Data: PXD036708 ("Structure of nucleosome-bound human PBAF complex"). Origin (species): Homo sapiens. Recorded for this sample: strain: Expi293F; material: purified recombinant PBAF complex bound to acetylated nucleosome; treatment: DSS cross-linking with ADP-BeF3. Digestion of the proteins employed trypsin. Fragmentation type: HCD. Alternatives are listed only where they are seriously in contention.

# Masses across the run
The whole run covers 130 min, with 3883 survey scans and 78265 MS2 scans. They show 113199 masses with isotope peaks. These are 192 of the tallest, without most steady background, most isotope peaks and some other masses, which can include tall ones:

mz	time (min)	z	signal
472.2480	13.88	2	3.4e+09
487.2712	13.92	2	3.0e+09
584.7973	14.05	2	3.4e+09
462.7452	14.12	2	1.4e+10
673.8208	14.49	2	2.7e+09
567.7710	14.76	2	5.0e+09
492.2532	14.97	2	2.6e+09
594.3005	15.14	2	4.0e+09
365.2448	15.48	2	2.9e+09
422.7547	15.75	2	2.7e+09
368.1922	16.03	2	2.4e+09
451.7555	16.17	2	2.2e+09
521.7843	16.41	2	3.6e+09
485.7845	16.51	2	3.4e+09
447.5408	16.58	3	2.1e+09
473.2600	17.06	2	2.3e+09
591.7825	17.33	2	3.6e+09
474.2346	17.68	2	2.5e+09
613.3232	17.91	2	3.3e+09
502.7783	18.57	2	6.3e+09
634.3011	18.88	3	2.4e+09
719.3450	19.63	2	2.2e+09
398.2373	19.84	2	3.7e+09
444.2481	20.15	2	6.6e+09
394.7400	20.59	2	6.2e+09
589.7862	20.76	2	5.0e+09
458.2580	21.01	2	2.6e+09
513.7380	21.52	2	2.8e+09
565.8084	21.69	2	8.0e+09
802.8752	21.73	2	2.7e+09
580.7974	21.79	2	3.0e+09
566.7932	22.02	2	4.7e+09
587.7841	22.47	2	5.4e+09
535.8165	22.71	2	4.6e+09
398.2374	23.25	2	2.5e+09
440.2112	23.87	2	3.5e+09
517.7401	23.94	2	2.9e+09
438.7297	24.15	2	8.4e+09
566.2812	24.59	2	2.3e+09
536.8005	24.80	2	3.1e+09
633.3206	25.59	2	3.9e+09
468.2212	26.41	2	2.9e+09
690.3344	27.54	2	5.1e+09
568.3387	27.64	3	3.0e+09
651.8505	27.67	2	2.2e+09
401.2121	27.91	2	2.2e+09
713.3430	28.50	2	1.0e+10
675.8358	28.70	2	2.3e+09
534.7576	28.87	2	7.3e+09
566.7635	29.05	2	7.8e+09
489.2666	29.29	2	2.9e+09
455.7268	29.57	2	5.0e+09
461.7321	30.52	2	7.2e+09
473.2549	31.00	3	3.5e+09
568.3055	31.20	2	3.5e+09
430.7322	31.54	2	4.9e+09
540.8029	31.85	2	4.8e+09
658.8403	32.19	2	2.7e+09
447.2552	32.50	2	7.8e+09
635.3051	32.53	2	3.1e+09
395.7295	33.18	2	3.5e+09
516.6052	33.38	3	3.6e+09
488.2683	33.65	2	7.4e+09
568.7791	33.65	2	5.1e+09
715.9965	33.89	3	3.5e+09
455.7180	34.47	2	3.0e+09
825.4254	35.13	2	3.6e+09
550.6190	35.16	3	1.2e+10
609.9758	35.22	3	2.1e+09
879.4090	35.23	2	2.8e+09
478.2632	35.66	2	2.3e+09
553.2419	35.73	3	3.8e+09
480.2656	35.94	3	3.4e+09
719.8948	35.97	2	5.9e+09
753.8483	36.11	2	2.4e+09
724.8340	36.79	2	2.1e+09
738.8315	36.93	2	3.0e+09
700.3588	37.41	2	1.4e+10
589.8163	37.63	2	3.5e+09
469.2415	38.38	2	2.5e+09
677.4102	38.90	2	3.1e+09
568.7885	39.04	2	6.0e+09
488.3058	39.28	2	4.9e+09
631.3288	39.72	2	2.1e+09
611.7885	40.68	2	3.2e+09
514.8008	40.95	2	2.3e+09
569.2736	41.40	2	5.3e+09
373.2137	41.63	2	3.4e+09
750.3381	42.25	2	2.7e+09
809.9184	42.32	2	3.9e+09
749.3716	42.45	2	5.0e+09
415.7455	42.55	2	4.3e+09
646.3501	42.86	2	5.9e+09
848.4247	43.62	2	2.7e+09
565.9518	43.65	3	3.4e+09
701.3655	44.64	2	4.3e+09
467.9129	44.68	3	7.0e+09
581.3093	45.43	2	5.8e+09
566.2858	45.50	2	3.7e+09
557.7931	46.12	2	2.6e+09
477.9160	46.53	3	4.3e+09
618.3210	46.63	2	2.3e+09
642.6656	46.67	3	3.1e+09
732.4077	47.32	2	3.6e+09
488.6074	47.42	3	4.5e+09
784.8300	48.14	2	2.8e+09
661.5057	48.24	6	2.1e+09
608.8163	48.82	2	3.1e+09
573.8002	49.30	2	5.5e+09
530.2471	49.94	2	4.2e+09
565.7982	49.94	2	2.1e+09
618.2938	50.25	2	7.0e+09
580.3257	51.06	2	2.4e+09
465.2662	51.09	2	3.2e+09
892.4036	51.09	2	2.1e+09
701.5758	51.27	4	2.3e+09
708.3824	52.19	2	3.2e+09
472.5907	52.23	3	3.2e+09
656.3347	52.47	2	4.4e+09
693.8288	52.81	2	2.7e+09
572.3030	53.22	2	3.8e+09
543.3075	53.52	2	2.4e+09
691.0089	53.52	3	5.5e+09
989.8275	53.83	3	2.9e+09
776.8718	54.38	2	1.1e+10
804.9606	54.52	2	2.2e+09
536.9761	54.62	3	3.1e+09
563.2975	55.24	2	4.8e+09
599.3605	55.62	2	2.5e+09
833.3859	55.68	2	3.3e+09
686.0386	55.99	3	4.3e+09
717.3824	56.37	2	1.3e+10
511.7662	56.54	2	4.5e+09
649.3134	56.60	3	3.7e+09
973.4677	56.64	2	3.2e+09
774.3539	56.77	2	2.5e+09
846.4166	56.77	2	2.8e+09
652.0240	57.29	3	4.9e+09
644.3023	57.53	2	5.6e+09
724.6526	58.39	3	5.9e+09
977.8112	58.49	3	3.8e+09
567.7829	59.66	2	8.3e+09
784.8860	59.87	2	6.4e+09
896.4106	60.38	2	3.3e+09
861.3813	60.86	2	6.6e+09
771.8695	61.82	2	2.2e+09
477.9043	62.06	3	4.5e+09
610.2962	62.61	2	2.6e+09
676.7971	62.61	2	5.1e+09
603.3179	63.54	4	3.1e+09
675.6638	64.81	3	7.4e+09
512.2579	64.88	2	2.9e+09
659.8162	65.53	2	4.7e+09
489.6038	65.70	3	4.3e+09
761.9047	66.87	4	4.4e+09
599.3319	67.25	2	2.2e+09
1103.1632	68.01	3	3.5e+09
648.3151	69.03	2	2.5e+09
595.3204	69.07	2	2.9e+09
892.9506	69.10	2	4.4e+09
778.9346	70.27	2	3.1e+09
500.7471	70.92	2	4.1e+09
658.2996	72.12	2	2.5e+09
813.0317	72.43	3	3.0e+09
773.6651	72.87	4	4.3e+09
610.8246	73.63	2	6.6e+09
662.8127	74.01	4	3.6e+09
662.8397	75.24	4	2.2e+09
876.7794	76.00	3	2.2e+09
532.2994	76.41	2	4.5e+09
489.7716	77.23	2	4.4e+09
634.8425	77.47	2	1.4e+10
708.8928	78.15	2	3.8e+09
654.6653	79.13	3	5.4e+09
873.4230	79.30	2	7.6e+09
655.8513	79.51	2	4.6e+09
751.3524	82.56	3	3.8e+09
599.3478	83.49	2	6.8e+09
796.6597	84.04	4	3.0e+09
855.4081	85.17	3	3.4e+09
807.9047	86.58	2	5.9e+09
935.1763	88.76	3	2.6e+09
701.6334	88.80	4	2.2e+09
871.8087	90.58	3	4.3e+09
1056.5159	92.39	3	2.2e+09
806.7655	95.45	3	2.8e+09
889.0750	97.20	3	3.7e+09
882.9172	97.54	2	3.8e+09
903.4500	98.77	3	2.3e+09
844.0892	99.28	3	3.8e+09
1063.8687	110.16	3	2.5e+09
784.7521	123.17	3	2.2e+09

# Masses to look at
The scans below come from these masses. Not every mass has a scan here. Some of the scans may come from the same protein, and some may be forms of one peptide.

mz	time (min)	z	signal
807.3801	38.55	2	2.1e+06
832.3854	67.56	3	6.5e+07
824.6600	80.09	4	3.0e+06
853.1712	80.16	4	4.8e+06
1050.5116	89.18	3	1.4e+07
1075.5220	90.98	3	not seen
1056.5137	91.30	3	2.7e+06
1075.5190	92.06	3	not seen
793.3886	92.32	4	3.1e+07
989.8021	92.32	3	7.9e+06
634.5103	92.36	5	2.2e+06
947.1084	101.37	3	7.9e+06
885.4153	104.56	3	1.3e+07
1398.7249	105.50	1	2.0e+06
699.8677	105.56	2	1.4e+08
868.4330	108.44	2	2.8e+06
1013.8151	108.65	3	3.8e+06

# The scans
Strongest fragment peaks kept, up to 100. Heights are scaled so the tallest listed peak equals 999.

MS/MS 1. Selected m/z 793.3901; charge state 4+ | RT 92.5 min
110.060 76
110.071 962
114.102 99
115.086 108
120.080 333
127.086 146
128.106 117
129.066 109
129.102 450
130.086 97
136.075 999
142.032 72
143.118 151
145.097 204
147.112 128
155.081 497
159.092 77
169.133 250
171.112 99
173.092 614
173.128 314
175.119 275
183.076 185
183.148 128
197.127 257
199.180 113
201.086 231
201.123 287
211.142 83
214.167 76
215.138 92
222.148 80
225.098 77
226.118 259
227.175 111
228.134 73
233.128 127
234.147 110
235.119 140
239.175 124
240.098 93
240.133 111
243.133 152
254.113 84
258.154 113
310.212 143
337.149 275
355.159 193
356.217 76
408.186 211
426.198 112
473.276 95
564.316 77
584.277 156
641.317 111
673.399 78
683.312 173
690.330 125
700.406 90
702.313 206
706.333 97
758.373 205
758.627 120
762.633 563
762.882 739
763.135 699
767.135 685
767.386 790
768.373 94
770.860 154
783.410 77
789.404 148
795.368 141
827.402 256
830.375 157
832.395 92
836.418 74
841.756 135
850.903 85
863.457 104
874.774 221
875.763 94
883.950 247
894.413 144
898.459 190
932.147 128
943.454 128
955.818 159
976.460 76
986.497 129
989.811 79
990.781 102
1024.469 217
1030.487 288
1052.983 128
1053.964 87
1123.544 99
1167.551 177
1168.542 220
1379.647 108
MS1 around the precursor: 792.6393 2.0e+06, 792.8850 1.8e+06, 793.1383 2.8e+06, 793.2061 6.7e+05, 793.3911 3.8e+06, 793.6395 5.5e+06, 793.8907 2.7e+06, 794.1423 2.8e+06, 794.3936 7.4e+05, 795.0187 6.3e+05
Sequences that fit:
- VTPVLYLNYGPYSSYAPHYDSTFANISK as its M+3 isotope - 80%
What each peak is: immonium H (110.071); immonium F (120.080); y(1)-H2O+ (129.102); y(1)-NH3+ (130.086); immonium Y (136.075); y(1)+ (147.112); a(2)+ (173.128); b(2)+ (201.123); y(2)+ (234.147); int(PVL) (310.212); int(PVLY) (473.276); b(6)+ (673.399); y(18)+++ (683.312); y(12)++ (690.330); y(19)+++ (702.313); y(22)+++ (832.395); y(15)++ (850.903); y(16)++ (894.413); y(26)+++ (989.811); y(18)++ (1024.469); y(19)++ (1052.983); y(12)+ (1379.647)

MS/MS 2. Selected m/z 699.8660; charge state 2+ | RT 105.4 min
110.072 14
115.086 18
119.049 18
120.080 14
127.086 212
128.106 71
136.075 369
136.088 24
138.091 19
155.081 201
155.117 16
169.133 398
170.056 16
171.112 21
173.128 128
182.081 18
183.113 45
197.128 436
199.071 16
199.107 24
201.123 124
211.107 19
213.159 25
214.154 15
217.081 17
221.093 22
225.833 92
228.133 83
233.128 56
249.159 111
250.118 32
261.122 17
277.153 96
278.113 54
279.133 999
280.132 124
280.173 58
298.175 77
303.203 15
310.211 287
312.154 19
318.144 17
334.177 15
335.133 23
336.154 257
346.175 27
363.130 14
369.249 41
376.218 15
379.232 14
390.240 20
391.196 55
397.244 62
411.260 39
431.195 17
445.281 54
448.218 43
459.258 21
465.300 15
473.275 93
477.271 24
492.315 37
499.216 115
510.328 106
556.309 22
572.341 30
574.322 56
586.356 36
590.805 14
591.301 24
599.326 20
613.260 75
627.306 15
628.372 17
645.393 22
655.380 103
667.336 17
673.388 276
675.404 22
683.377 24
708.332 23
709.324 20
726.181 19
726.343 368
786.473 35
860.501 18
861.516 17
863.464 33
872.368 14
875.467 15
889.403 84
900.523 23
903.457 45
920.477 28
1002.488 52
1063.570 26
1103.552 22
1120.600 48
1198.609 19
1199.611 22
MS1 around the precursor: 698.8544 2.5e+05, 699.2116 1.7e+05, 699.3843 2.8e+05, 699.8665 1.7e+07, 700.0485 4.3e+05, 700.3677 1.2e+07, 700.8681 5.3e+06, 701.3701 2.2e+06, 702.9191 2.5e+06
Sequences that fit:
- VTPVLYLNYGPY - 99%
What each peak is: int(GP-CO) (127.086); immonium Y (136.075); int(GP) (155.081); int(PV-CO) (169.133); int(TP-CO) (171.112); a(2)+ (173.128); y(1)+ (182.081); b(2)-H2O+ (183.113); int(PV) (197.128); int(TP) (199.107); b(2)+ (201.123); int(VL) (213.159); int(YG) (221.093); int(LN) (228.133); int(LY-CO) (249.159); int(NY-CO) (250.118); y(2)-H2O+ (261.122); int(LY) (277.153); int(NY) (278.113); y(2)+ (279.133); b(3)+ (298.175); int(PVL) (310.211); y(3)-H2O+ (318.144); int(NYG) (335.133); y(3)+ (336.154); a(4)+ (369.249); b(4)-H2O+ (379.232); int(LYL) (390.240); int(YLN) (391.196); b(4)+ (397.244); int(TPVL) (411.260); int(LNYG) (448.218); int(PVLY) (473.275); b(5)-H2O+ (492.315); y(4)+ (499.216); b(5)+ (510.328); int(PVLYL) (586.356); y(5)+ (613.260); a(6)+ (645.393); b(6)-H2O+ (655.380); b(6)+ (673.388); y(6)-NH3+ (709.324); y(6)+ (726.343); b(7)+ (786.473); y(7)+ (889.403); b(8)+ (900.523); y(8)+ (1002.488); b(9)+ (1063.570); b(10)+ (1120.600); y(10)+ (1198.609); y(10)+ iso1 (1199.611)

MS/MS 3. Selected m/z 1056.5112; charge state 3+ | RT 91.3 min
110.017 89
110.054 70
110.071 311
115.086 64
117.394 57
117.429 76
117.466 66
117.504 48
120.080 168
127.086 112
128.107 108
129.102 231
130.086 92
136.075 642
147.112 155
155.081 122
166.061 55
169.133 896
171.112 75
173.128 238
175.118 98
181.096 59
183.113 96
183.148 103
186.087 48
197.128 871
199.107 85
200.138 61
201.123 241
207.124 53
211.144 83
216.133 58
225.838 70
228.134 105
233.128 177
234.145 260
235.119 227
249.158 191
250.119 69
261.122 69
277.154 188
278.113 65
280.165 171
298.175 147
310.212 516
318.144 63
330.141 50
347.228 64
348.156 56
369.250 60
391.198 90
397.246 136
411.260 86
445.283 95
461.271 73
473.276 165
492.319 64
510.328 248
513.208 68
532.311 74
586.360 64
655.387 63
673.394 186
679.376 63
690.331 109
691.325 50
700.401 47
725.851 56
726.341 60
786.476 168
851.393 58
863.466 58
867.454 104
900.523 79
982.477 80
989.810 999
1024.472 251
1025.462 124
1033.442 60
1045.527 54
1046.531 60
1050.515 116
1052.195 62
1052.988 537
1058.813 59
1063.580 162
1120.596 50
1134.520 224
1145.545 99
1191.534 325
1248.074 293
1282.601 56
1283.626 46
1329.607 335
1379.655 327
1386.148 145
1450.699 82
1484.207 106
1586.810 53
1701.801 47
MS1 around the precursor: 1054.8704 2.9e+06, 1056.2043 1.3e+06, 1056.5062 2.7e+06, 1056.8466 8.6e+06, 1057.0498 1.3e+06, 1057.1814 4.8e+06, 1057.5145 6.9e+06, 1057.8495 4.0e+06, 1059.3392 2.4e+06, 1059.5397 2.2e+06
Against scan 2, this peptide measures about 1768.79 Da heavier. Recurring here: that scan's b(3)+, b(4)+, b(5)+, b(6)+, b(7)+, b(8)+, b(9)+ and b(10)+.
Sequences that fit:
- VTPVLYLNYGPYSSYAPHYDSTFANISK - 99%
What each peak is: immonium H (110.071); immonium F (120.080); int(GP-CO) (127.086); y(1)-H2O+ (129.102); y(1)-NH3+ (130.086); immonium Y (136.075); y(1)+ (147.112); int(GP) (155.081); int(PV-CO) (169.133); int(TP-CO) (171.112); a(2)+ (173.128); int(TP-H2O) (181.096); b(2)-H2O+ (183.113); int(AN) (186.087); int(PV) (197.128); int(TP) (199.107); int(LN-CO) (200.138); b(2)+ (201.123); int(PH-CO) (207.124); y(2)-H2O+ (216.133); int(LN) (228.134); int(PY-CO) (233.128); y(2)+ (234.145); int(PH) (235.119); int(LY-CO) (249.158); int(NY-CO) (250.119); int(PY) (261.122); int(LY) (277.154); int(NY) (278.113); b(3)-H2O+ (280.165); b(3)+ (298.175); int(PVL) (310.212); int(YGP) (318.144); y(3)+ (347.228); int(PYS) (348.156); a(4)+ (369.250); int(YLN) (391.198); b(4)+ (397.246); int(TPVL) (411.260); y(4)+ (461.271); int(PVLY) (473.276); b(5)-H2O+ (492.319); b(5)+ (510.328); int(PHYD) (513.208); y(5)+ (532.311); int(PVLYL) (586.360); b(6)-H2O+ (655.387); b(6)+ (673.394); y(6)+ (679.376); y(12)++ (690.331); int(PVLYLN) (700.401); y(13)++ (725.851); b(7)+ (786.476); y(8)+ (867.454); b(8)+ (900.523); y(9)+ (982.477); y(26)+++ (989.810); y(18)++ (1024.472); prec-H2O+++ (1050.515); y(19)++ (1052.988); b(9)+ (1063.580); b(10)+ (1120.596); y(20)++ (1134.520); y(10)+ (1145.545); y(21)++ (1191.534); y(22)++ (1248.074); y(11)+ (1282.601); y(23)++ (1329.607); y(12)+ (1379.655); y(24)++ (1386.148); y(13)+ (1450.699); y(26)++ (1484.207)

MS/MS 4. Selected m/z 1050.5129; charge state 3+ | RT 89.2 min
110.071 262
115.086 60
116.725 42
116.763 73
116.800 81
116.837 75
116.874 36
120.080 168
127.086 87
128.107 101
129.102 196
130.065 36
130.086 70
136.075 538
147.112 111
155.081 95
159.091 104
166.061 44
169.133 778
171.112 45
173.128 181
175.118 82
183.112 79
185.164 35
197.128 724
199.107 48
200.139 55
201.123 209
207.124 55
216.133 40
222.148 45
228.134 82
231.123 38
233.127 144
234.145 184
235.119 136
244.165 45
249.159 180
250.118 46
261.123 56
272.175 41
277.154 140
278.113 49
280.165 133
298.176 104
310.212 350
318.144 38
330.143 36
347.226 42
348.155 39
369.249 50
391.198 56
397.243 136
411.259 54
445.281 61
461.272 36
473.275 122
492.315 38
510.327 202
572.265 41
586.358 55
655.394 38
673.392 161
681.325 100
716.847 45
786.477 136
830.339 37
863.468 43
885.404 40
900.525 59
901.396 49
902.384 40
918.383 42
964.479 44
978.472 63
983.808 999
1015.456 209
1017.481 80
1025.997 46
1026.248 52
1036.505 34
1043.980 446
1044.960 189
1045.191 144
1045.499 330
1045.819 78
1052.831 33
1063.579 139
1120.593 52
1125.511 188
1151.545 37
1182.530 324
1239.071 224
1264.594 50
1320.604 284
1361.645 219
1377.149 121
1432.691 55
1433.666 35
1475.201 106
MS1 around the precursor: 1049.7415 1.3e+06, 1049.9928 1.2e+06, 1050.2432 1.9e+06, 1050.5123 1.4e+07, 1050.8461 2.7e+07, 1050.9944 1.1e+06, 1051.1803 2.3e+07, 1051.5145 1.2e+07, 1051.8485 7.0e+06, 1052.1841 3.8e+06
Sequences that fit:
- VTPVLYLNYGPYSSYAPHYD(-18.01)STFANISK - 35%
- VTPVLYLNYGPYSSYAPHYDST(-18.01)FANISK - 30%
- VTPVLYLNYGPYSSYAPHYDS(-18.01)TFANISK - 25%
The fragments leave the site open.
What each peak is under the best match: immonium H (110.071); immonium F (120.080); int(GP-CO) (127.086); y(1)-H2O+ (129.102); y(1)-NH3+ (130.086); immonium Y (136.075); y(1)+ (147.112); int(GP) (155.081); int(PV-CO) (169.133); int(TP-CO) (171.112); a(2)+ (173.128); b(2)-H2O+ (183.112); int(PV) (197.128); int(TP) (199.107); int(LN-CO) (200.139); b(2)+ (201.123); int(PH-CO) (207.124); y(2)-H2O+ (216.133); int(LN) (228.134); int(PY-CO) (233.127); y(2)+ (234.145); int(PH) (235.119); int(LY-CO) (249.159); int(NY-CO) (250.118); int(PY) (261.123); int(LY) (277.154); int(NY) (278.113); b(3)-H2O+ (280.165); b(3)+ (298.176); int(PVL) (310.212); int(YGP) (318.144); int(PYS-H2O) (330.143); y(3)+ (347.226); int(PYS) (348.155); a(4)+ (369.249); int(YLN) (391.198); b(4)+ (397.243); int(TPVL) (411.259); y(4)+ (461.272); int(PVLY) (473.275); b(5)-H2O+ (492.315); b(5)+ (510.327); int(PVLYL) (586.358); b(6)+ (673.392); y(12)++ (681.325); y(13)++ (716.847); b(7)+ (786.477); y(16)++ (885.404); b(8)+ (900.525); y(9)+ (964.479); y(26)+++ (983.808); y(18)++ (1015.456); y(19)++ (1043.980); b(9)+ (1063.579); b(10)+ (1120.593); y(20)++ (1125.511); y(21)++ (1182.530); y(22)++ (1239.071); y(11)+ (1264.594); y(23)++ (1320.604); y(12)+ (1361.645); y(24)++ (1377.149); y(13)+ (1432.691); y(26)++ (1475.201)

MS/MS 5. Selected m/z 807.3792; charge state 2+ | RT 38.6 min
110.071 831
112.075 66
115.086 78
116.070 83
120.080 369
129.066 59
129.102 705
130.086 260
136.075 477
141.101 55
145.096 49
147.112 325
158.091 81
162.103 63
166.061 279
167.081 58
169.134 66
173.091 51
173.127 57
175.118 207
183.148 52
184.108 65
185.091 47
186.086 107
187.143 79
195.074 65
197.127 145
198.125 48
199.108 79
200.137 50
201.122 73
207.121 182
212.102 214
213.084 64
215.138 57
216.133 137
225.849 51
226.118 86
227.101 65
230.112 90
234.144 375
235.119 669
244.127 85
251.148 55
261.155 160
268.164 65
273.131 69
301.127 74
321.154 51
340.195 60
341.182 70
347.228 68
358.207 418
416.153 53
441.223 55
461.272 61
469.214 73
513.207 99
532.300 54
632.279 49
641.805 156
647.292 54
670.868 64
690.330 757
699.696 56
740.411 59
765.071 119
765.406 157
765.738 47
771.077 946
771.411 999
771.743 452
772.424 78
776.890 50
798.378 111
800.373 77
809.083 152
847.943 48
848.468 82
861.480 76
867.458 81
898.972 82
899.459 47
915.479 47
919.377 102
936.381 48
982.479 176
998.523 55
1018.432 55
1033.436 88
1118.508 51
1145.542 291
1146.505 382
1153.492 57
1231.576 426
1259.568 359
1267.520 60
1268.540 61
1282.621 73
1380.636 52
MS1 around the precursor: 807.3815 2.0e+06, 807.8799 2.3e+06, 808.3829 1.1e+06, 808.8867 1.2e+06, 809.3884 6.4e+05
Compared with scan 3, the neutral mass is about 1553.77 Da lighter. Recurring here: scan 3's y(3)+, y(4)+, y(5)+, y(8)+, y(9)+, y(10)+, y(11)+ and y(12)++.
Sequences that fit:
- YAPHYDSTFANISK - 99%
What each peak is: immonium H (110.071); immonium F (120.080); y(1)-H2O+ (129.102); y(1)-NH3+ (130.086); immonium Y (136.075); y(1)+ (147.112); y(2)-H2O+ (216.133); y(2)+ (234.144); y(3)+ (347.228); int(HYD) (416.153); a(4)+ (441.223); y(4)+ (461.272); b(4)+ (469.214); int(PHYD) (513.207); y(5)+ (532.300); b(5)+ (632.279); y(11)++ (641.805); y(12)++ (690.330); prec-H2O++ (798.378); y(8)+ (867.458); y(9)+ (982.479); y(10)+ (1145.542); b(10)+ (1153.492); b(11)+ (1267.520); y(11)+ (1282.621); b(12)+ (1380.636)

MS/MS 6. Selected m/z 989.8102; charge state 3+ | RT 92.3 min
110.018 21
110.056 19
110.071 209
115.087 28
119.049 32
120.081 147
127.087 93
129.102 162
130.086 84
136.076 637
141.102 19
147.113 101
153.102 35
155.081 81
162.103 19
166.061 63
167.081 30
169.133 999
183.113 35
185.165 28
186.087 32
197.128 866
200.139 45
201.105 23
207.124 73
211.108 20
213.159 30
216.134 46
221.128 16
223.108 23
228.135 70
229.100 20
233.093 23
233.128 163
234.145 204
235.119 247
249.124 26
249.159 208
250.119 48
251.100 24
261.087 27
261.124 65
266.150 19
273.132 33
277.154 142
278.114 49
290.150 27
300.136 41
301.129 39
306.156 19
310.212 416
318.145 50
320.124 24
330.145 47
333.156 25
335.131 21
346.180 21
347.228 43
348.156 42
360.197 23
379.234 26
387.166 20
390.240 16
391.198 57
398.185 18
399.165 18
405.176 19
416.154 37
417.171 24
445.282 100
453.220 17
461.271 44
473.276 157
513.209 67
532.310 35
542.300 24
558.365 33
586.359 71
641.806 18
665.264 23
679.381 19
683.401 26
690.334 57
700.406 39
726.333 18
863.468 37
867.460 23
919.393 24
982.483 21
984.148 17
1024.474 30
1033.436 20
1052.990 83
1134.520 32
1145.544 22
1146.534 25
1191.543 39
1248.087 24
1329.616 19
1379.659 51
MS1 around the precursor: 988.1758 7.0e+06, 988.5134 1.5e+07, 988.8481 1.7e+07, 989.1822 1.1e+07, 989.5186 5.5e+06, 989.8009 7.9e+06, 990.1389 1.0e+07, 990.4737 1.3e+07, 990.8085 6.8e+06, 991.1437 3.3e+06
Relative to scan 3, the neutral mass is about 200.10 Da lighter. Shared peaks include that scan's y(12)+, y(12)++, y(18)++, y(19)++, y(20)++, y(21)++, y(22)++ and y(23)++. Shifted by that mass: that scan's b(8)+ to 700.406 (b(6)+ here), b(9)+ to 863.468 (b(7)+ here).
Sequences that fit:
- PVLYLNYGPYSSYAPHYDSTFANISK - 99%
What each peak is: immonium H (110.071); immonium F (120.081); int(GP-CO) (127.087); y(1)-H2O+ (129.102); y(1)-NH3+ (130.086); immonium Y (136.076); y(1)+ (147.113); int(GP) (155.081); a(2)+ (169.133); int(VL-CO) (185.165); int(AN) (186.087); b(2)+ (197.128); int(LN-CO) (200.139); int(PH-CO) (207.124); int(VL) (213.159); y(2)-H2O+ (216.134); int(TF-CO) (221.128); int(LN) (228.135); int(PY-CO) (233.128); y(2)+ (234.145); int(PH) (235.119); int(TF) (249.124); int(LY-CO) (249.159); int(NY-CO) (250.119); int(PY) (261.124); int(LY) (277.154); int(NY) (278.114); int(HY) (301.129); int(APH) (306.156); b(3)+ (310.212); int(YGP) (318.145); int(PYS-H2O) (330.145); int(FAN) (333.156); y(3)+ (347.228); int(PYS) (348.156); int(LYL) (390.240); int(YLN) (391.198); int(PHY) (398.185); int(GPYS) (405.176); int(HYD) (416.154); a(4)+ (445.282); y(4)+ (461.271); b(4)+ (473.276); int(PHYD) (513.209); y(5)+ (532.310); a(5)+ (558.365); b(5)+ (586.359); y(11)++ (641.806); y(6)+ (679.381); y(12)++ (690.334); b(6)+ (700.406); b(7)+ (863.468); y(8)+ (867.460); y(9)+ (982.483); prec-NH3+++ (984.148); y(18)++ (1024.474); y(19)++ (1052.990); y(20)++ (1134.520); y(10)+ (1145.544); y(21)++ (1191.543); y(22)++ (1248.087); y(23)++ (1329.616); y(12)+ (1379.659)

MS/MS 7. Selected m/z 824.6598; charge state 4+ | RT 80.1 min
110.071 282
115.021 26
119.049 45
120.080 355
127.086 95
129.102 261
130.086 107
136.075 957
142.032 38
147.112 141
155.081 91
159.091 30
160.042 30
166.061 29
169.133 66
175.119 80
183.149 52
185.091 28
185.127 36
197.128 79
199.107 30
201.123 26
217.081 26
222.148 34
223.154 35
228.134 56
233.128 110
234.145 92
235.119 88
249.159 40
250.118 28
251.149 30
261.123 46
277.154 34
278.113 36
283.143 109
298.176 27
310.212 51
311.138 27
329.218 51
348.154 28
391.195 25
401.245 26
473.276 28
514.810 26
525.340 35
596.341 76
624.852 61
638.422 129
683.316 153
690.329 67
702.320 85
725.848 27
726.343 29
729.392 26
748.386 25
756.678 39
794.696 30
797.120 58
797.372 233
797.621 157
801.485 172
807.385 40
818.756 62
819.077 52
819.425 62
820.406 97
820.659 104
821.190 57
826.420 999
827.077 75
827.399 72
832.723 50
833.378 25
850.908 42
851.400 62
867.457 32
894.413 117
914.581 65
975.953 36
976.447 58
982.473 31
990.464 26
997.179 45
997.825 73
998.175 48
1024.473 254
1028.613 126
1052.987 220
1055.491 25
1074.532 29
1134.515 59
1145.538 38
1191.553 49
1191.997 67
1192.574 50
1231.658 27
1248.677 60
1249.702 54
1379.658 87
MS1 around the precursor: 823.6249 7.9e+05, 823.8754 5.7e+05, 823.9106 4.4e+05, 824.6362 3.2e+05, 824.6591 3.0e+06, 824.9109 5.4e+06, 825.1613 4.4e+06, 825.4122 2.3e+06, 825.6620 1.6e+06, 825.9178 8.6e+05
Against scan 3, the neutral mass is about 128.10 Da heavier. The peaks in common include that scan's y(10)+, y(12)+, y(12)++, y(13)++, y(18)++, y(19)++, y(20)++ and y(21)++. Moved by the same mass: that scan's b(2)+ to 329.218 (b(3)+ here), b(4)+ to 525.340 (b(5)+ here), b(5)+ to 638.422 (b(6)+ here), b(6)+ to 801.485 (b(7)+ here), b(7)+ to 914.581 (b(8)+ here).
Sequences that fit:
- KVTPVLYLNYGPYSSYAPHYDSTFANISK - 99%
What each peak is: immonium H (110.071); immonium F (120.080); int(GP-CO) (127.086); y(1)-H2O+ (129.102); y(1)-NH3+ (130.086); immonium Y (136.075); y(1)+ (147.112); int(GP) (155.081); int(PV-CO) (169.133); int(PV) (197.128); int(TP) (199.107); int(VT) (201.123); int(LN) (228.134); int(PY-CO) (233.128); y(2)+ (234.145); int(PH) (235.119); int(LY-CO) (249.159); int(NY-CO) (250.118); int(PY) (261.123); int(LY) (277.154); int(NY) (278.113); int(VTP) (298.176); int(PVL) (310.212); b(3)+ (329.218); int(PYS) (348.154); int(YLN) (391.195); b(7)++ (401.245); int(PVLY) (473.276); b(9)++ (514.810); b(5)+ (525.340); b(10)++ (596.341); b(11)++ (624.852); b(6)+ (638.422); y(18)+++ (683.316); y(12)++ (690.329); y(19)+++ (702.320); y(13)++ (725.848); y(20)+++ (756.678); y(21)+++ (794.696); b(7)+ (801.485); y(14)++ (807.385); prec-NH3++++ (820.406); prec-NH3++++ iso1 (820.659); y(15)++ (850.908); y(8)+ (867.457); y(16)++ (894.413); b(8)+ (914.581); y(17)++ (975.953); y(17)++ iso1 (976.447); y(9)+ (982.473); y(18)++ (1024.473); b(9)+ (1028.613); y(19)++ (1052.987); y(20)++ (1134.515); y(10)+ (1145.538); y(21)++ (1191.553); b(11)-NH3+ (1231.658); b(11)+ (1248.677); y(12)+ (1379.658)

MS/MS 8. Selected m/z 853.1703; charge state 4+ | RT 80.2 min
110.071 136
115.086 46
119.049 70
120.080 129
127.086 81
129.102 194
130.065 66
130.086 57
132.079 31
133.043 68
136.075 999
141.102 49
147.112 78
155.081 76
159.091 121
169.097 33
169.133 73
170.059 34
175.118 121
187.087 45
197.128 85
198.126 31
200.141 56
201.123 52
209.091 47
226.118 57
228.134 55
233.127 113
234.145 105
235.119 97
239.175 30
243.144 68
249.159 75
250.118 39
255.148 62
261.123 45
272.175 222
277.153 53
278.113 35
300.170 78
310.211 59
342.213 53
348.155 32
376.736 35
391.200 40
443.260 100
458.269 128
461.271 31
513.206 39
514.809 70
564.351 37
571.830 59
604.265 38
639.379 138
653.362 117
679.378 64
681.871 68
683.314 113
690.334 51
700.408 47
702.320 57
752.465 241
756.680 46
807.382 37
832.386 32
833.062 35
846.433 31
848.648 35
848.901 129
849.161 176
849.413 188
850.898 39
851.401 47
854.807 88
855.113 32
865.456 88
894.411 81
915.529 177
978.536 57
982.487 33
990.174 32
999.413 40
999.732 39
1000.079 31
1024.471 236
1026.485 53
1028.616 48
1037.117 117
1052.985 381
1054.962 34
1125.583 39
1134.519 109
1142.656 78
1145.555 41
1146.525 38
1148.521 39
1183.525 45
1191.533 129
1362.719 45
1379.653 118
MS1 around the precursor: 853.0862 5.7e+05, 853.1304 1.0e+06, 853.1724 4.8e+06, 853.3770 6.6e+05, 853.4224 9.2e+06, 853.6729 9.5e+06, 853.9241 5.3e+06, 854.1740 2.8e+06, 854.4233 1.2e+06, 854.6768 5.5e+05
Against scan 7, this peptide measures about 114.04 Da heavier. The peaks in common include that scan's y(16)++, y(18)++, y(18)+++, y(19)++, y(19)+++, y(20)++, y(20)+++ and y(21)++. Moved by the same mass, divided by the ion's charge: scan 7's b(3)+ to 443.260 (b(4)+ here), b(5)+ to 639.379 (b(6)+ here), b(6)+ to 752.465 (b(7)+ here), b(7)+ to 915.529 (b(8)+ here), b(7)++ to 458.269 (b(8)++ here).
Sequences that fit:
- NKVTPVLYLNYGPYSSYAPHYDSTFANISK - 99%
What each peak is: immonium H (110.071); immonium F (120.080); int(GP-CO) (127.086); y(1)-H2O+ (129.102); y(1)-NH3+ (130.086); immonium Y (136.075); int(AP-CO) (141.102); y(1)+ (147.112); int(GP) (155.081); int(AP) (169.097); int(PV-CO) (169.133); int(PV) (197.128); int(LN-CO) (200.141); int(VT) (201.123); b(2)-NH3+ (226.118); int(LN) (228.134); int(PY-CO) (233.127); y(2)+ (234.145); int(PH) (235.119); b(2)+ (243.144); int(LY-CO) (249.159); int(NY-CO) (250.118); int(PY) (261.123); int(LY) (277.153); int(NY) (278.113); int(PVL) (310.211); b(3)+ (342.213); int(PYS) (348.155); b(7)++ (376.736); int(YLN) (391.200); b(4)+ (443.260); b(8)++ (458.269); y(4)+ (461.271); int(PHYD) (513.206); b(9)++ (514.809); b(10)++ (571.830); b(6)+ (639.379); b(11)++ (653.362); y(6)+ (679.378); b(12)++ (681.871); y(18)+++ (683.314); y(12)++ (690.334); y(19)+++ (702.320); b(7)+ (752.465); y(20)+++ (756.680); y(14)++ (807.382); y(22)+++ (832.386); b(15)-H2O++ (846.433); y(15)++ (850.898); y(15)++ iso1 (851.401); y(16)++ (894.411); b(8)+ (915.529); y(9)+ (982.487); y(18)++ (1024.471); b(9)+ (1028.616); y(19)++ (1052.985); y(20)++ (1134.519); b(10)+ (1142.656); y(10)+ (1145.555); y(21)++ (1191.533); y(12)+ (1379.653)

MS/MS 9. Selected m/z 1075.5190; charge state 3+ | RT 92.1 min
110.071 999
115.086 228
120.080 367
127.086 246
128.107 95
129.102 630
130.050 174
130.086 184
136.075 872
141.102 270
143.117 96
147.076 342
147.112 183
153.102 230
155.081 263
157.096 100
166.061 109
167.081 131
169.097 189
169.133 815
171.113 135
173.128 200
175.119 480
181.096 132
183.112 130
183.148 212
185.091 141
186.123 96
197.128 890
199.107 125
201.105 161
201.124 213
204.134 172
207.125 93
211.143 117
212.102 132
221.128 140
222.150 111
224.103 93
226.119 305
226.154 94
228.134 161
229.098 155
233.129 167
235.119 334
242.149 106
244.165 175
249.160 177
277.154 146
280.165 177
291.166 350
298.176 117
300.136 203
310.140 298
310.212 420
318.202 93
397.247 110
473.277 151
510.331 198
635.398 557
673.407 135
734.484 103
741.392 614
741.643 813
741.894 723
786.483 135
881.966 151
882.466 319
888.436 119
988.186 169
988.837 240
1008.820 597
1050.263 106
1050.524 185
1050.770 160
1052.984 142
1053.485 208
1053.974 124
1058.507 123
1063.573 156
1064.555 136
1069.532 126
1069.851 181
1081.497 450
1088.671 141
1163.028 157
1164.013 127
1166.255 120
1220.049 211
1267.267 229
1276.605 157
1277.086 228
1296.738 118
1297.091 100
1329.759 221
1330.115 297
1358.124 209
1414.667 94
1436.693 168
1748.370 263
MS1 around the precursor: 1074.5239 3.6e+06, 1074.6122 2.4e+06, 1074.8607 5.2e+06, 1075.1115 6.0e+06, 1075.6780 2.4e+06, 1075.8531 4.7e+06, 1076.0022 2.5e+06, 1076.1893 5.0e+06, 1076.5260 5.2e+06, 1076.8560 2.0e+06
Sequences that fit:
- VTPVLYLNYGPYSSYAPHYDSTFANISK(+57.02) - 20%
- VTPVLYLNYGPYSSYAPH(+57.02)YDSTFANISK - 15%
The fragments leave the site open.
What each peak is under the best match: immonium H (110.071); immonium F (120.080); immonium Y (136.075); a(2)+ (173.128); b(2)-H2O+ (183.112); y(1)-H2O+ (186.123); b(2)+ (201.124); y(1)+ (204.134); b(3)-H2O+ (280.165); y(2)+ (291.166); b(3)+ (298.176); int(PVL) (310.212); b(4)+ (397.247); int(PVLY) (473.277); b(5)+ (510.331); b(7)+ (786.483); y(26)+++ (1008.820); y(18)++ (1052.984); y(18)++ iso1 (1053.485); b(9)+ (1063.573); prec-H2O+++ (1069.532); prec-NH3+++ (1069.851); y(19)++ (1081.497); y(20)++ (1163.028); y(21)++ (1220.049); y(22)++ (1276.605); y(23)++ (1358.124); y(24)++ (1414.667); y(12)+ (1436.693)

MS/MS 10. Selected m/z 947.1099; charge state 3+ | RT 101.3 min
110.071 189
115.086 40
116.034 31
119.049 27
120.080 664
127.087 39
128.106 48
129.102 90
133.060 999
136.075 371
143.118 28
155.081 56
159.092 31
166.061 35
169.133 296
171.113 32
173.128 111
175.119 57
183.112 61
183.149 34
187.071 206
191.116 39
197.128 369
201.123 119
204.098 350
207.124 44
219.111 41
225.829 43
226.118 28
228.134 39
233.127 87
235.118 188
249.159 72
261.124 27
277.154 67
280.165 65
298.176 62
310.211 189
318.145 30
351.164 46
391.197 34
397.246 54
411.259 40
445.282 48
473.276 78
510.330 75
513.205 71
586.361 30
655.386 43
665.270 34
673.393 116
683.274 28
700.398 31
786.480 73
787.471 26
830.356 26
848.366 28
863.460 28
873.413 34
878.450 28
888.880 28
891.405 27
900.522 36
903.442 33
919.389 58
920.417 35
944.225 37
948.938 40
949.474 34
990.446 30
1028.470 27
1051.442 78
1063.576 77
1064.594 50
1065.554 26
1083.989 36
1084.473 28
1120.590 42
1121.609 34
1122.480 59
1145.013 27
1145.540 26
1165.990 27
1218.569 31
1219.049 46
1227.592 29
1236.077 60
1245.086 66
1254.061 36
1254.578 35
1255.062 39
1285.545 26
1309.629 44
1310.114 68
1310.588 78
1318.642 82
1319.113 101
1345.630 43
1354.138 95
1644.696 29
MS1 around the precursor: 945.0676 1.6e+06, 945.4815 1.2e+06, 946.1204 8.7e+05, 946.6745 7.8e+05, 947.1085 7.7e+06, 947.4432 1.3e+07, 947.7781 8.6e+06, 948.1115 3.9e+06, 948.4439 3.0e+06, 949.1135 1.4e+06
Against scan 3, this peptide measures about 328.20 Da lighter. Recurring here: that scan's b(3)+, b(4)+, b(5)+, b(6)+, b(7)+, b(8)+, b(9)+ and b(10)+. Shifted by that mass, divided by the ion's charge: scan 3's y(6)+ to 351.164 (y(3)+ here), y(12)+ to 1051.442 (y(9)+ here), y(13)+ to 1122.480 (y(10)+ here), y(19)++ to 888.880 (y(16)++ here), y(22)++ to 1083.989 (y(19)++ here).
Sequences that fit:
- VTPVLYLNYGPYSSYAPHYDSTFAN - 99%
What each peak is: immonium H (110.071); y(1)-NH3+ (116.034); immonium F (120.080); int(GP-CO) (127.087); y(1)+ (133.060); immonium Y (136.075); int(GP) (155.081); int(PV-CO) (169.133); a(2)+ (173.128); b(2)-H2O+ (183.112); y(2)-NH3+ (187.071); int(FA-CO) (191.116); int(PV) (197.128); b(2)+ (201.123); y(2)+ (204.098); int(PH-CO) (207.124); int(FA) (219.111); int(LN) (228.134); int(PY-CO) (233.127); int(PH) (235.118); int(LY-CO) (249.159); int(PY) (261.124); int(LY) (277.154); b(3)-H2O+ (280.165); b(3)+ (298.176); int(PVL) (310.211); int(YGP) (318.145); y(3)+ (351.164); int(YLN) (391.197); b(4)+ (397.246); int(TPVL) (411.259); int(PVLY) (473.276); b(5)+ (510.330); int(PHYD) (513.205); int(PVLYL) (586.361); b(6)-H2O+ (655.386); b(6)+ (673.393); int(PVLYLN) (700.398); b(7)+ (786.480); y(16)++ (888.880); b(8)+ (900.522); y(9)+ (1051.442); b(9)+ (1063.576); y(19)++ (1083.989); b(10)+ (1120.590); y(10)+ (1122.480); b(22)-H2O++ (1236.077); b(22)++ (1245.086); y(11)+ (1285.545); b(23)-H2O++ (1309.629); b(23)-NH3++ (1310.114); b(23)++ (1318.642); b(24)-NH3++ (1345.630); b(24)++ (1354.138)

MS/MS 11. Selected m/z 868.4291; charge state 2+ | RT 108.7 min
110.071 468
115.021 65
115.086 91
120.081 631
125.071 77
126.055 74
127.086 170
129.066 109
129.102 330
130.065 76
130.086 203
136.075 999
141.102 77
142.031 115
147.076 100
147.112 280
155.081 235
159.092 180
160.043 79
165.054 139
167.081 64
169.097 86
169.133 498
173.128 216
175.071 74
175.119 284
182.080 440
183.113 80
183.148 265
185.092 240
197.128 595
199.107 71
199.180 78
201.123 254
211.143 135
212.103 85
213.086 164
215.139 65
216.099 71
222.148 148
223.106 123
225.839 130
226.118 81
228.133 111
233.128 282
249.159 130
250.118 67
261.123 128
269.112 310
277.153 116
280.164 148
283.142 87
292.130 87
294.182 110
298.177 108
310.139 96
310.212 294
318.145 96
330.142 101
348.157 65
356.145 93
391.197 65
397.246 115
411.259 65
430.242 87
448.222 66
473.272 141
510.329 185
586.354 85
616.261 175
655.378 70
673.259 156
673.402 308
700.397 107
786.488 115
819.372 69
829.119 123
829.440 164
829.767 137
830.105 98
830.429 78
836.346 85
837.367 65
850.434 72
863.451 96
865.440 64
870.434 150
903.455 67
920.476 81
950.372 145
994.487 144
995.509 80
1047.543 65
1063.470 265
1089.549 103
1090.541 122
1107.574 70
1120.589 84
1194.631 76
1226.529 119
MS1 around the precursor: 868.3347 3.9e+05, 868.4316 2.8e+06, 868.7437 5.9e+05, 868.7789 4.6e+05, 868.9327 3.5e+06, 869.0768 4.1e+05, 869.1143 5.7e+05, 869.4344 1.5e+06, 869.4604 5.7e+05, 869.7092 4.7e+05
Against scan 2, the neutral mass is about 337.13 Da heavier. Recurring here: scan 2's b(2)+, b(3)+, b(4)+, b(5)+, b(6)+, b(7)+, b(10)+ and y(1)+. Shifted by that mass: that scan's y(2)+ to 616.261 (y(5)+ here), y(4)+ to 836.346 (y(7)+ here), y(5)+ to 950.372 (y(8)+ here), y(6)+ to 1063.470 (y(9)+ here), y(7)+ to 1226.529 (y(10)+ here).
Sequences that fit:
- VTPVLYLNYGPYSSY - 99%
What each peak is: immonium Y (136.075); a(2)+ (173.128); y(1)+ (182.080); b(2)-H2O+ (183.113); b(2)+ (201.123); y(2)+ (269.112); b(3)-H2O+ (280.164); b(3)+ (298.177); int(PVL) (310.212); int(YGP) (318.145); int(PYS-H2O) (330.142); int(PYS) (348.157); y(3)+ (356.145); int(YLN) (391.197); b(4)+ (397.246); int(TPVL) (411.259); int(LNYG) (448.222); int(PVLY) (473.272); b(5)+ (510.329); y(5)+ (616.261); b(6)-H2O+ (655.378); b(6)+ (673.402); b(7)+ (786.488); y(7)+ (836.346); y(8)+ (950.372); y(9)+ (1063.470); b(10)+ (1120.589); y(10)+ (1226.529)

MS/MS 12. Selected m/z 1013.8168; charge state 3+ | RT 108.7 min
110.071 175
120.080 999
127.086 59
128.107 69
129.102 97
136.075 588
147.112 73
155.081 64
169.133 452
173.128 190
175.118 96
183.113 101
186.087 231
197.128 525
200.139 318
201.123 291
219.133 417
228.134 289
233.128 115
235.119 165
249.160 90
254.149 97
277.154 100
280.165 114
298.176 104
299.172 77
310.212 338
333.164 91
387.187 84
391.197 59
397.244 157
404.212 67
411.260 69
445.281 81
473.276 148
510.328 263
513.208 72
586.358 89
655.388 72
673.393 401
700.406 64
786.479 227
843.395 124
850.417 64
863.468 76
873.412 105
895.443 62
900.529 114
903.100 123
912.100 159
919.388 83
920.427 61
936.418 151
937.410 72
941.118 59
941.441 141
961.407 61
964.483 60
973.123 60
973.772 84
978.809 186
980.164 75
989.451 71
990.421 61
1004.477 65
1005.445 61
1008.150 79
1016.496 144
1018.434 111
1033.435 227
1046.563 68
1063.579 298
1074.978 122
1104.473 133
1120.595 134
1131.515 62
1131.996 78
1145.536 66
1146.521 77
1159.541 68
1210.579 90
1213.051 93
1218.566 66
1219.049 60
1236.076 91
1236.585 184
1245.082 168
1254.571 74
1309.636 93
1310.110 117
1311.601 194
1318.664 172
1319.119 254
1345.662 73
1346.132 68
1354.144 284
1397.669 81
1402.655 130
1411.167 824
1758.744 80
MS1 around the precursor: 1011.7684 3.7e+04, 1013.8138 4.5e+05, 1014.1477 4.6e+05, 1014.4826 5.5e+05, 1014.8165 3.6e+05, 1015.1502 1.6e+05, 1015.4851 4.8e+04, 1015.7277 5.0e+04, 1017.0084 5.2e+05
Against scan 3, the neutral mass is about 128.08 Da lighter. Recurring here: scan 3's b(3)+, b(4)+, b(5)+, b(6)+, b(7)+, b(8)+, b(9)+ and b(10)+.
Sequences that fit:
- VTPVLYLNYGPYSSYAPHYDSTFANIS - 99%
What each peak is: immonium H (110.071); immonium F (120.080); int(GP-CO) (127.086); immonium Y (136.075); int(GP) (155.081); int(PV-CO) (169.133); a(2)+ (173.128); b(2)-H2O+ (183.113); int(AN) (186.087); int(PV) (197.128); int(LN-CO) (200.139); b(2)+ (201.123); y(2)+ (219.133); int(LN) (228.134); int(PH) (235.119); int(LY-CO) (249.160); int(LY) (277.154); b(3)-H2O+ (280.165); b(3)+ (298.176); int(ANI) (299.172); int(PVL) (310.212); y(4)-NH3+ (387.187); int(YLN) (391.197); b(4)+ (397.244); y(4)+ (404.212); int(TPVL) (411.260); int(PVLY) (473.276); b(5)+ (510.328); int(PHYD) (513.208); int(PVLYL) (586.358); b(6)-H2O+ (655.388); b(6)+ (673.393); int(PVLYLN) (700.406); b(7)+ (786.479); b(8)+ (900.529); prec-NH3+++ (1008.150); b(9)-NH3+ (1046.563); b(9)+ (1063.579); b(10)+ (1120.595); b(22)-H2O++ (1236.076); b(22)-NH3++ (1236.585); b(22)++ (1245.082); b(23)-NH3++ (1310.110); b(24)++ (1354.144); b(25)-NH3++ (1402.655); b(25)++ (1411.167)

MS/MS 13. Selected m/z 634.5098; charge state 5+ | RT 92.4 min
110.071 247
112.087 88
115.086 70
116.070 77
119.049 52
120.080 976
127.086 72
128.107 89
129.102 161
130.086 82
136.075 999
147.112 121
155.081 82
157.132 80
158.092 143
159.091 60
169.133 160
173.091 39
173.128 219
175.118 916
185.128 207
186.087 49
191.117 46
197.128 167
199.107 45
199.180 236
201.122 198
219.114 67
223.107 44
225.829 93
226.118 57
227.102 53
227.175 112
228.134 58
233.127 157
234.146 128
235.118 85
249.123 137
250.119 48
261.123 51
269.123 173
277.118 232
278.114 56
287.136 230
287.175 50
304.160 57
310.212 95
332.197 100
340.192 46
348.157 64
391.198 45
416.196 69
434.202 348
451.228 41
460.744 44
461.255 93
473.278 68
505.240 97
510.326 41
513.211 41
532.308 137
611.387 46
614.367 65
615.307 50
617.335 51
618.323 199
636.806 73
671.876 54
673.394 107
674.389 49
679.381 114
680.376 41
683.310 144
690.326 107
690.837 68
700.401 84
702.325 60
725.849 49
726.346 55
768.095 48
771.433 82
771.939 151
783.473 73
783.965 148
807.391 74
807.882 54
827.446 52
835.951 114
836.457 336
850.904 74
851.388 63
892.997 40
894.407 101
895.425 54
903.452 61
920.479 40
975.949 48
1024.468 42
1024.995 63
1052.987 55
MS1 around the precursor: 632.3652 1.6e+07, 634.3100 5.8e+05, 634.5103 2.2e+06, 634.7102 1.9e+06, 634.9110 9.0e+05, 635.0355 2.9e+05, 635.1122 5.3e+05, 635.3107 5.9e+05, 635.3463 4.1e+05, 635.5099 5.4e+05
Sequences that fit:
- VTPVLYLNYGPYSSYAPHYDSTFANISK as its M+1 isotope - 95%
What each peak is: immonium H (110.071); immonium F (120.080); y(1)-H2O+ (129.102); y(1)-NH3+ (130.086); immonium Y (136.075); y(1)+ (147.112); a(2)+ (173.128); b(2)+ (201.122); y(2)+ (234.146); int(PVL) (310.212); y(6)++ (340.192); int(PYS) (348.157); int(YLN) (391.198); int(TFAN) (434.202); int(PVLY) (473.278); b(5)+ (510.326); int(PHYD) (513.211); y(5)+ (532.308); b(6)+ (673.394); y(6)+ (679.381); y(18)+++ (683.310); y(12)++ (690.326); int(PVLYLN) (700.401); y(19)+++ (702.325); y(13)++ (725.849); y(13)++ iso1 (726.346); y(14)++ (807.391); y(15)++ (850.904); y(16)++ (894.407); y(17)++ (975.949); y(18)++ (1024.468); y(19)++ (1052.987)

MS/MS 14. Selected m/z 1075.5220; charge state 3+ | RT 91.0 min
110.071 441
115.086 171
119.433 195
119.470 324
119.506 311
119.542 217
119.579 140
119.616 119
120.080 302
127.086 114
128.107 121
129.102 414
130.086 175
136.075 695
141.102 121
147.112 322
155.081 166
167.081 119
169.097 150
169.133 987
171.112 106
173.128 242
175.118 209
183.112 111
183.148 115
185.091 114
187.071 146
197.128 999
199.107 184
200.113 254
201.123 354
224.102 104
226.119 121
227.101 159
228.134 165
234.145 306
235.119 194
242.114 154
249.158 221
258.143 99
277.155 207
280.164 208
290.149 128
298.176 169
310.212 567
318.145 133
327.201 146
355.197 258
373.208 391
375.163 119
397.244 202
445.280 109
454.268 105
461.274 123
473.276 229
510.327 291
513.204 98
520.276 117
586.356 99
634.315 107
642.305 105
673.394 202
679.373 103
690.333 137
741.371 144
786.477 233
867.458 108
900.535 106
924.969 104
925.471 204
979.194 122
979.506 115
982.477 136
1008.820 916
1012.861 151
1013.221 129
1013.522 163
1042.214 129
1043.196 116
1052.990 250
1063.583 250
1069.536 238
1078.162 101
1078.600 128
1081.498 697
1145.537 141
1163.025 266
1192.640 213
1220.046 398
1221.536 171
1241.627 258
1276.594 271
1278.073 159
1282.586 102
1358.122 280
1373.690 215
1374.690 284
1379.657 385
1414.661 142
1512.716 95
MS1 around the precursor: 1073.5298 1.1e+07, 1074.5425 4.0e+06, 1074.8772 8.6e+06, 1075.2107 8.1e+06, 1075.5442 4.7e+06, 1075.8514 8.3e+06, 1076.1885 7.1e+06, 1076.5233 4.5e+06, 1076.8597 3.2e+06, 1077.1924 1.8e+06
Sequences that fit: unassigned

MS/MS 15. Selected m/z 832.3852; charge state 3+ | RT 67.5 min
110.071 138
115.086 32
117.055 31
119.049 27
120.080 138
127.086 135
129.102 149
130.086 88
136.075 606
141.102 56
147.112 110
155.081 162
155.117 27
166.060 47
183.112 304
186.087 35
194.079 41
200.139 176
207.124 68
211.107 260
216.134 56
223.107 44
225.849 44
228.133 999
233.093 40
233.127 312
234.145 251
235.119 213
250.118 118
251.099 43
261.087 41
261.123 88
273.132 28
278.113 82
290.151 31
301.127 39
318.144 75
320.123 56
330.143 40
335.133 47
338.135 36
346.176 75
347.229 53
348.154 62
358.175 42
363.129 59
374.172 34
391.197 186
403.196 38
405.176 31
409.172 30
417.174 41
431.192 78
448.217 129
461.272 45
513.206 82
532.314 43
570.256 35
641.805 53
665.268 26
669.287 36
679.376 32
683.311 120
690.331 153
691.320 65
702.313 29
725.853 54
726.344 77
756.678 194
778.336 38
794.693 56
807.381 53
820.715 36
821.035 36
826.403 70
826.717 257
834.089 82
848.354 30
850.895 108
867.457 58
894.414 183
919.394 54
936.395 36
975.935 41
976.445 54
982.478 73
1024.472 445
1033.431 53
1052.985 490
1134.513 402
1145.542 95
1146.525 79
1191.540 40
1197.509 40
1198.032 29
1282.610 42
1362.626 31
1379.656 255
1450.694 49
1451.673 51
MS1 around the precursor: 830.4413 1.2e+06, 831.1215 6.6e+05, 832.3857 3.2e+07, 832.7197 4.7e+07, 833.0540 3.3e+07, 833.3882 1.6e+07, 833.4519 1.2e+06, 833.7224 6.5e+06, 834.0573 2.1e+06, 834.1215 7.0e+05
Compared with scan 6, this peptide measures about 472.28 Da lighter. Shared peaks include scan 6's y(10)+, y(11)++, y(12)+, y(12)++, y(18)++, y(19)++, y(20)++ and y(21)++. Moved by the same mass: that scan's b(6)+ to 228.133 (b(2)+ here), b(7)+ to 391.197 (b(3)+ here).
Sequences that fit:
- LNYGPYSSYAPHYDSTFANISK - 99%
What each peak is: immonium H (110.071); immonium F (120.080); int(GP-CO) (127.086); y(1)-H2O+ (129.102); y(1)-NH3+ (130.086); immonium Y (136.075); y(1)+ (147.112); int(GP) (155.081); int(AN) (186.087); a(2)+ (200.139); int(PH-CO) (207.124); b(2)-NH3+ (211.107); y(2)-H2O+ (216.134); b(2)+ (228.133); int(PY-CO) (233.127); y(2)+ (234.145); int(PH) (235.119); int(NY-CO) (250.118); int(PY) (261.123); int(HY-CO) (273.132); int(NY) (278.113); int(HY) (301.127); int(YGP) (318.144); int(YSS-H2O) (320.123); int(PYS-H2O) (330.143); int(NYG) (335.133); int(YSS) (338.135); y(3)+ (347.229); int(PYS) (348.154); b(3)-NH3+ (374.172); b(3)+ (391.197); int(GPYS) (405.176); int(SSYA) (409.172); b(4)-NH3+ (431.192); b(4)+ (448.217); y(4)+ (461.272); int(PHYD) (513.206); y(5)+ (532.314); y(11)++ (641.805); int(PYSSYA) (669.287); y(6)+ (679.376); y(12)++ (690.331); y(13)++ (725.853); y(20)+++ (756.678); b(7)-NH3+ (778.336); y(21)+++ (794.693); y(14)++ (807.381); prec-NH3+++ (826.717); y(15)++ (850.895); y(8)+ (867.457); y(16)++ (894.414); y(17)++ (975.935); y(17)++ iso1 (976.445); y(9)+ (982.478); y(18)++ (1024.472); y(19)++ (1052.985); y(20)++ (1134.513); y(10)+ (1145.542); y(21)++ (1191.540); y(11)+ (1282.610); y(12)-NH3+ (1362.626); y(12)+ (1379.656); y(13)+ (1450.694)

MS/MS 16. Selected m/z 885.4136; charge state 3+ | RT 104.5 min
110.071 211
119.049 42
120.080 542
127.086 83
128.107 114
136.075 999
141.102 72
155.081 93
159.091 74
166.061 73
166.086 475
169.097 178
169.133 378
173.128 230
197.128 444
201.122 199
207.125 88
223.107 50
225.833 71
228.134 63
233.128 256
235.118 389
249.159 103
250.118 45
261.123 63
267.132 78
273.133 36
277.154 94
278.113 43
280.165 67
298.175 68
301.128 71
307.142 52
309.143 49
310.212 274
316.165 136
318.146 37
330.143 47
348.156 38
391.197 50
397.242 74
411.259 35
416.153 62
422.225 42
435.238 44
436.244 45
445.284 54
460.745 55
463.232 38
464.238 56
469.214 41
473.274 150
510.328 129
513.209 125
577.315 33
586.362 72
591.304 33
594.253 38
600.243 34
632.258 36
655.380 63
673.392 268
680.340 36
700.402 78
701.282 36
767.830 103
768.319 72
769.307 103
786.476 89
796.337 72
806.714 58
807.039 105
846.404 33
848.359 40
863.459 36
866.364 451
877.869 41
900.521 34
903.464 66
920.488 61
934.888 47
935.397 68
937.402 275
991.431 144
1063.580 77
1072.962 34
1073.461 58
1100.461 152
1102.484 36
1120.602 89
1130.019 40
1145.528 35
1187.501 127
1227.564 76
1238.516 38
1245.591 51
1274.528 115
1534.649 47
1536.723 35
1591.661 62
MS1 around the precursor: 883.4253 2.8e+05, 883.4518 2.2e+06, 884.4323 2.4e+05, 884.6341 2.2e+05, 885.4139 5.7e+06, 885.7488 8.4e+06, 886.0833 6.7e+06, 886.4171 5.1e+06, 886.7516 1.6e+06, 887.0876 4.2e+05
Against scan 10, this peptide measures about 185.09 Da lighter. Shared peaks include that scan's b(3)+, b(4)+, b(5)+, b(6)+, b(7)+, b(8)+, b(9)+ and b(10)+. Moved by the same mass, divided by the ion's charge: that scan's y(9)+ to 866.364 (y(7)+ here), y(10)+ to 937.402 (y(8)+ here), y(11)+ to 1100.461 (y(9)+ here), y(16)++ to 796.337 (y(14)++ here), y(19)++ to 991.431 (y(17)++ here).
Sequences that fit:
- VTPVLYLNYGPYSSYAPHYDSTF - 99%
What each peak is: immonium H (110.071); immonium F (120.080); int(GP-CO) (127.086); immonium Y (136.075); int(AP-CO) (141.102); int(GP) (155.081); y(1)+ (166.086); int(AP) (169.097); int(PV-CO) (169.133); a(2)+ (173.128); int(PV) (197.128); b(2)+ (201.122); int(PH-CO) (207.125); int(LN) (228.134); int(PY-CO) (233.128); int(PH) (235.118); int(LY-CO) (249.159); int(NY-CO) (250.118); int(PY) (261.123); y(2)+ (267.132); int(HY-CO) (273.133); int(LY) (277.154); int(NY) (278.113); b(3)-H2O+ (280.165); b(3)+ (298.175); int(HY) (301.128); int(PVL) (310.212); int(YGP) (318.146); int(PYS-H2O) (330.143); int(PYS) (348.156); int(YLN) (391.197); b(4)+ (397.242); int(TPVL) (411.259); int(HYD) (416.153); int(PVLY) (473.274); b(5)+ (510.328); int(PHYD) (513.209); int(PVLYL) (586.362); y(10)++ (594.253); int(PHYDS) (600.243); y(5)+ (632.258); b(6)-H2O+ (655.380); b(6)+ (673.392); int(PVLYLN) (700.402); int(PHYDST) (701.282); y(13)++ (767.830); y(6)+ (769.307); b(7)+ (786.476); y(14)++ (796.337); y(7)-H2O+ (848.359); y(7)+ (866.364); y(15)++ (877.869); b(8)+ (900.521); y(16)++ (934.888); y(16)++ iso1 (935.397); y(8)+ (937.402); y(17)++ (991.431); b(9)+ (1063.580); y(18)++ (1072.962); y(18)++ iso1 (1073.461); y(9)+ (1100.461); b(10)+ (1120.602); y(10)+ (1187.501); y(21)++ (1227.564); y(11)+ (1274.528); y(13)+ (1534.649); y(14)+ (1591.661)

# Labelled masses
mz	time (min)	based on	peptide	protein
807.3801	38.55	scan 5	YAPHYDSTFANISK	BRD7
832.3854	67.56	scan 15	LNYGPYSSYAPHYDSTFANISK	BRD7
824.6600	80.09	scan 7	KVTPVLYLNYGPYSSYAPHYDSTFANISK	BRD7
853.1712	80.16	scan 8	NKVTPVLYLNYGPYSSYAPHYDSTFANISK	BRD7
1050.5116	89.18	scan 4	VTPVLYLNYGPYSSYAPHYD(-18.01)STFANISK (site uncertain)	BRD7
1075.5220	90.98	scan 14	no label	-
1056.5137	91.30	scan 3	VTPVLYLNYGPYSSYAPHYDSTFANISK	BRD7
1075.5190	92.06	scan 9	VTPVLYLNYGPYSSYAPHYDSTFANISK(+57.02) (only a guess)	BRD7, if the peptide is right
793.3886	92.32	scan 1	VTPVLYLNYGPYSSYAPHYDSTFANISK as its M+3 isotope (uncertain)	BRD7, if the peptide is right
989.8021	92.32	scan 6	PVLYLNYGPYSSYAPHYDSTFANISK	BRD7
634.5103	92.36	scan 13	VTPVLYLNYGPYSSYAPHYDSTFANISK as its M+1 isotope	BRD7
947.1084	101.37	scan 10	VTPVLYLNYGPYSSYAPHYDSTFAN	BRD7
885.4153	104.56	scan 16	VTPVLYLNYGPYSSYAPHYDSTF	BRD7
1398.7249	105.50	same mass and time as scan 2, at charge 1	VTPVLYLNYGPY	BRD7
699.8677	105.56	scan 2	VTPVLYLNYGPY	BRD7
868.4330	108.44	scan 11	VTPVLYLNYGPYSSY	BRD7
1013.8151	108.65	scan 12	VTPVLYLNYGPYSSYAPHYDSTFANIS	BRD7

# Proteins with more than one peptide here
- Scans 2, 3, 4, 5, 6, 7, 8, 10, 11, 12, 13, 15 and 16: 11 peptides of Bromodomain-containing protein 7 (BRD7, Q9NPI1). These scans cover residues 394-423 of its 651 residues. Scans 1 and 9 may belong here too.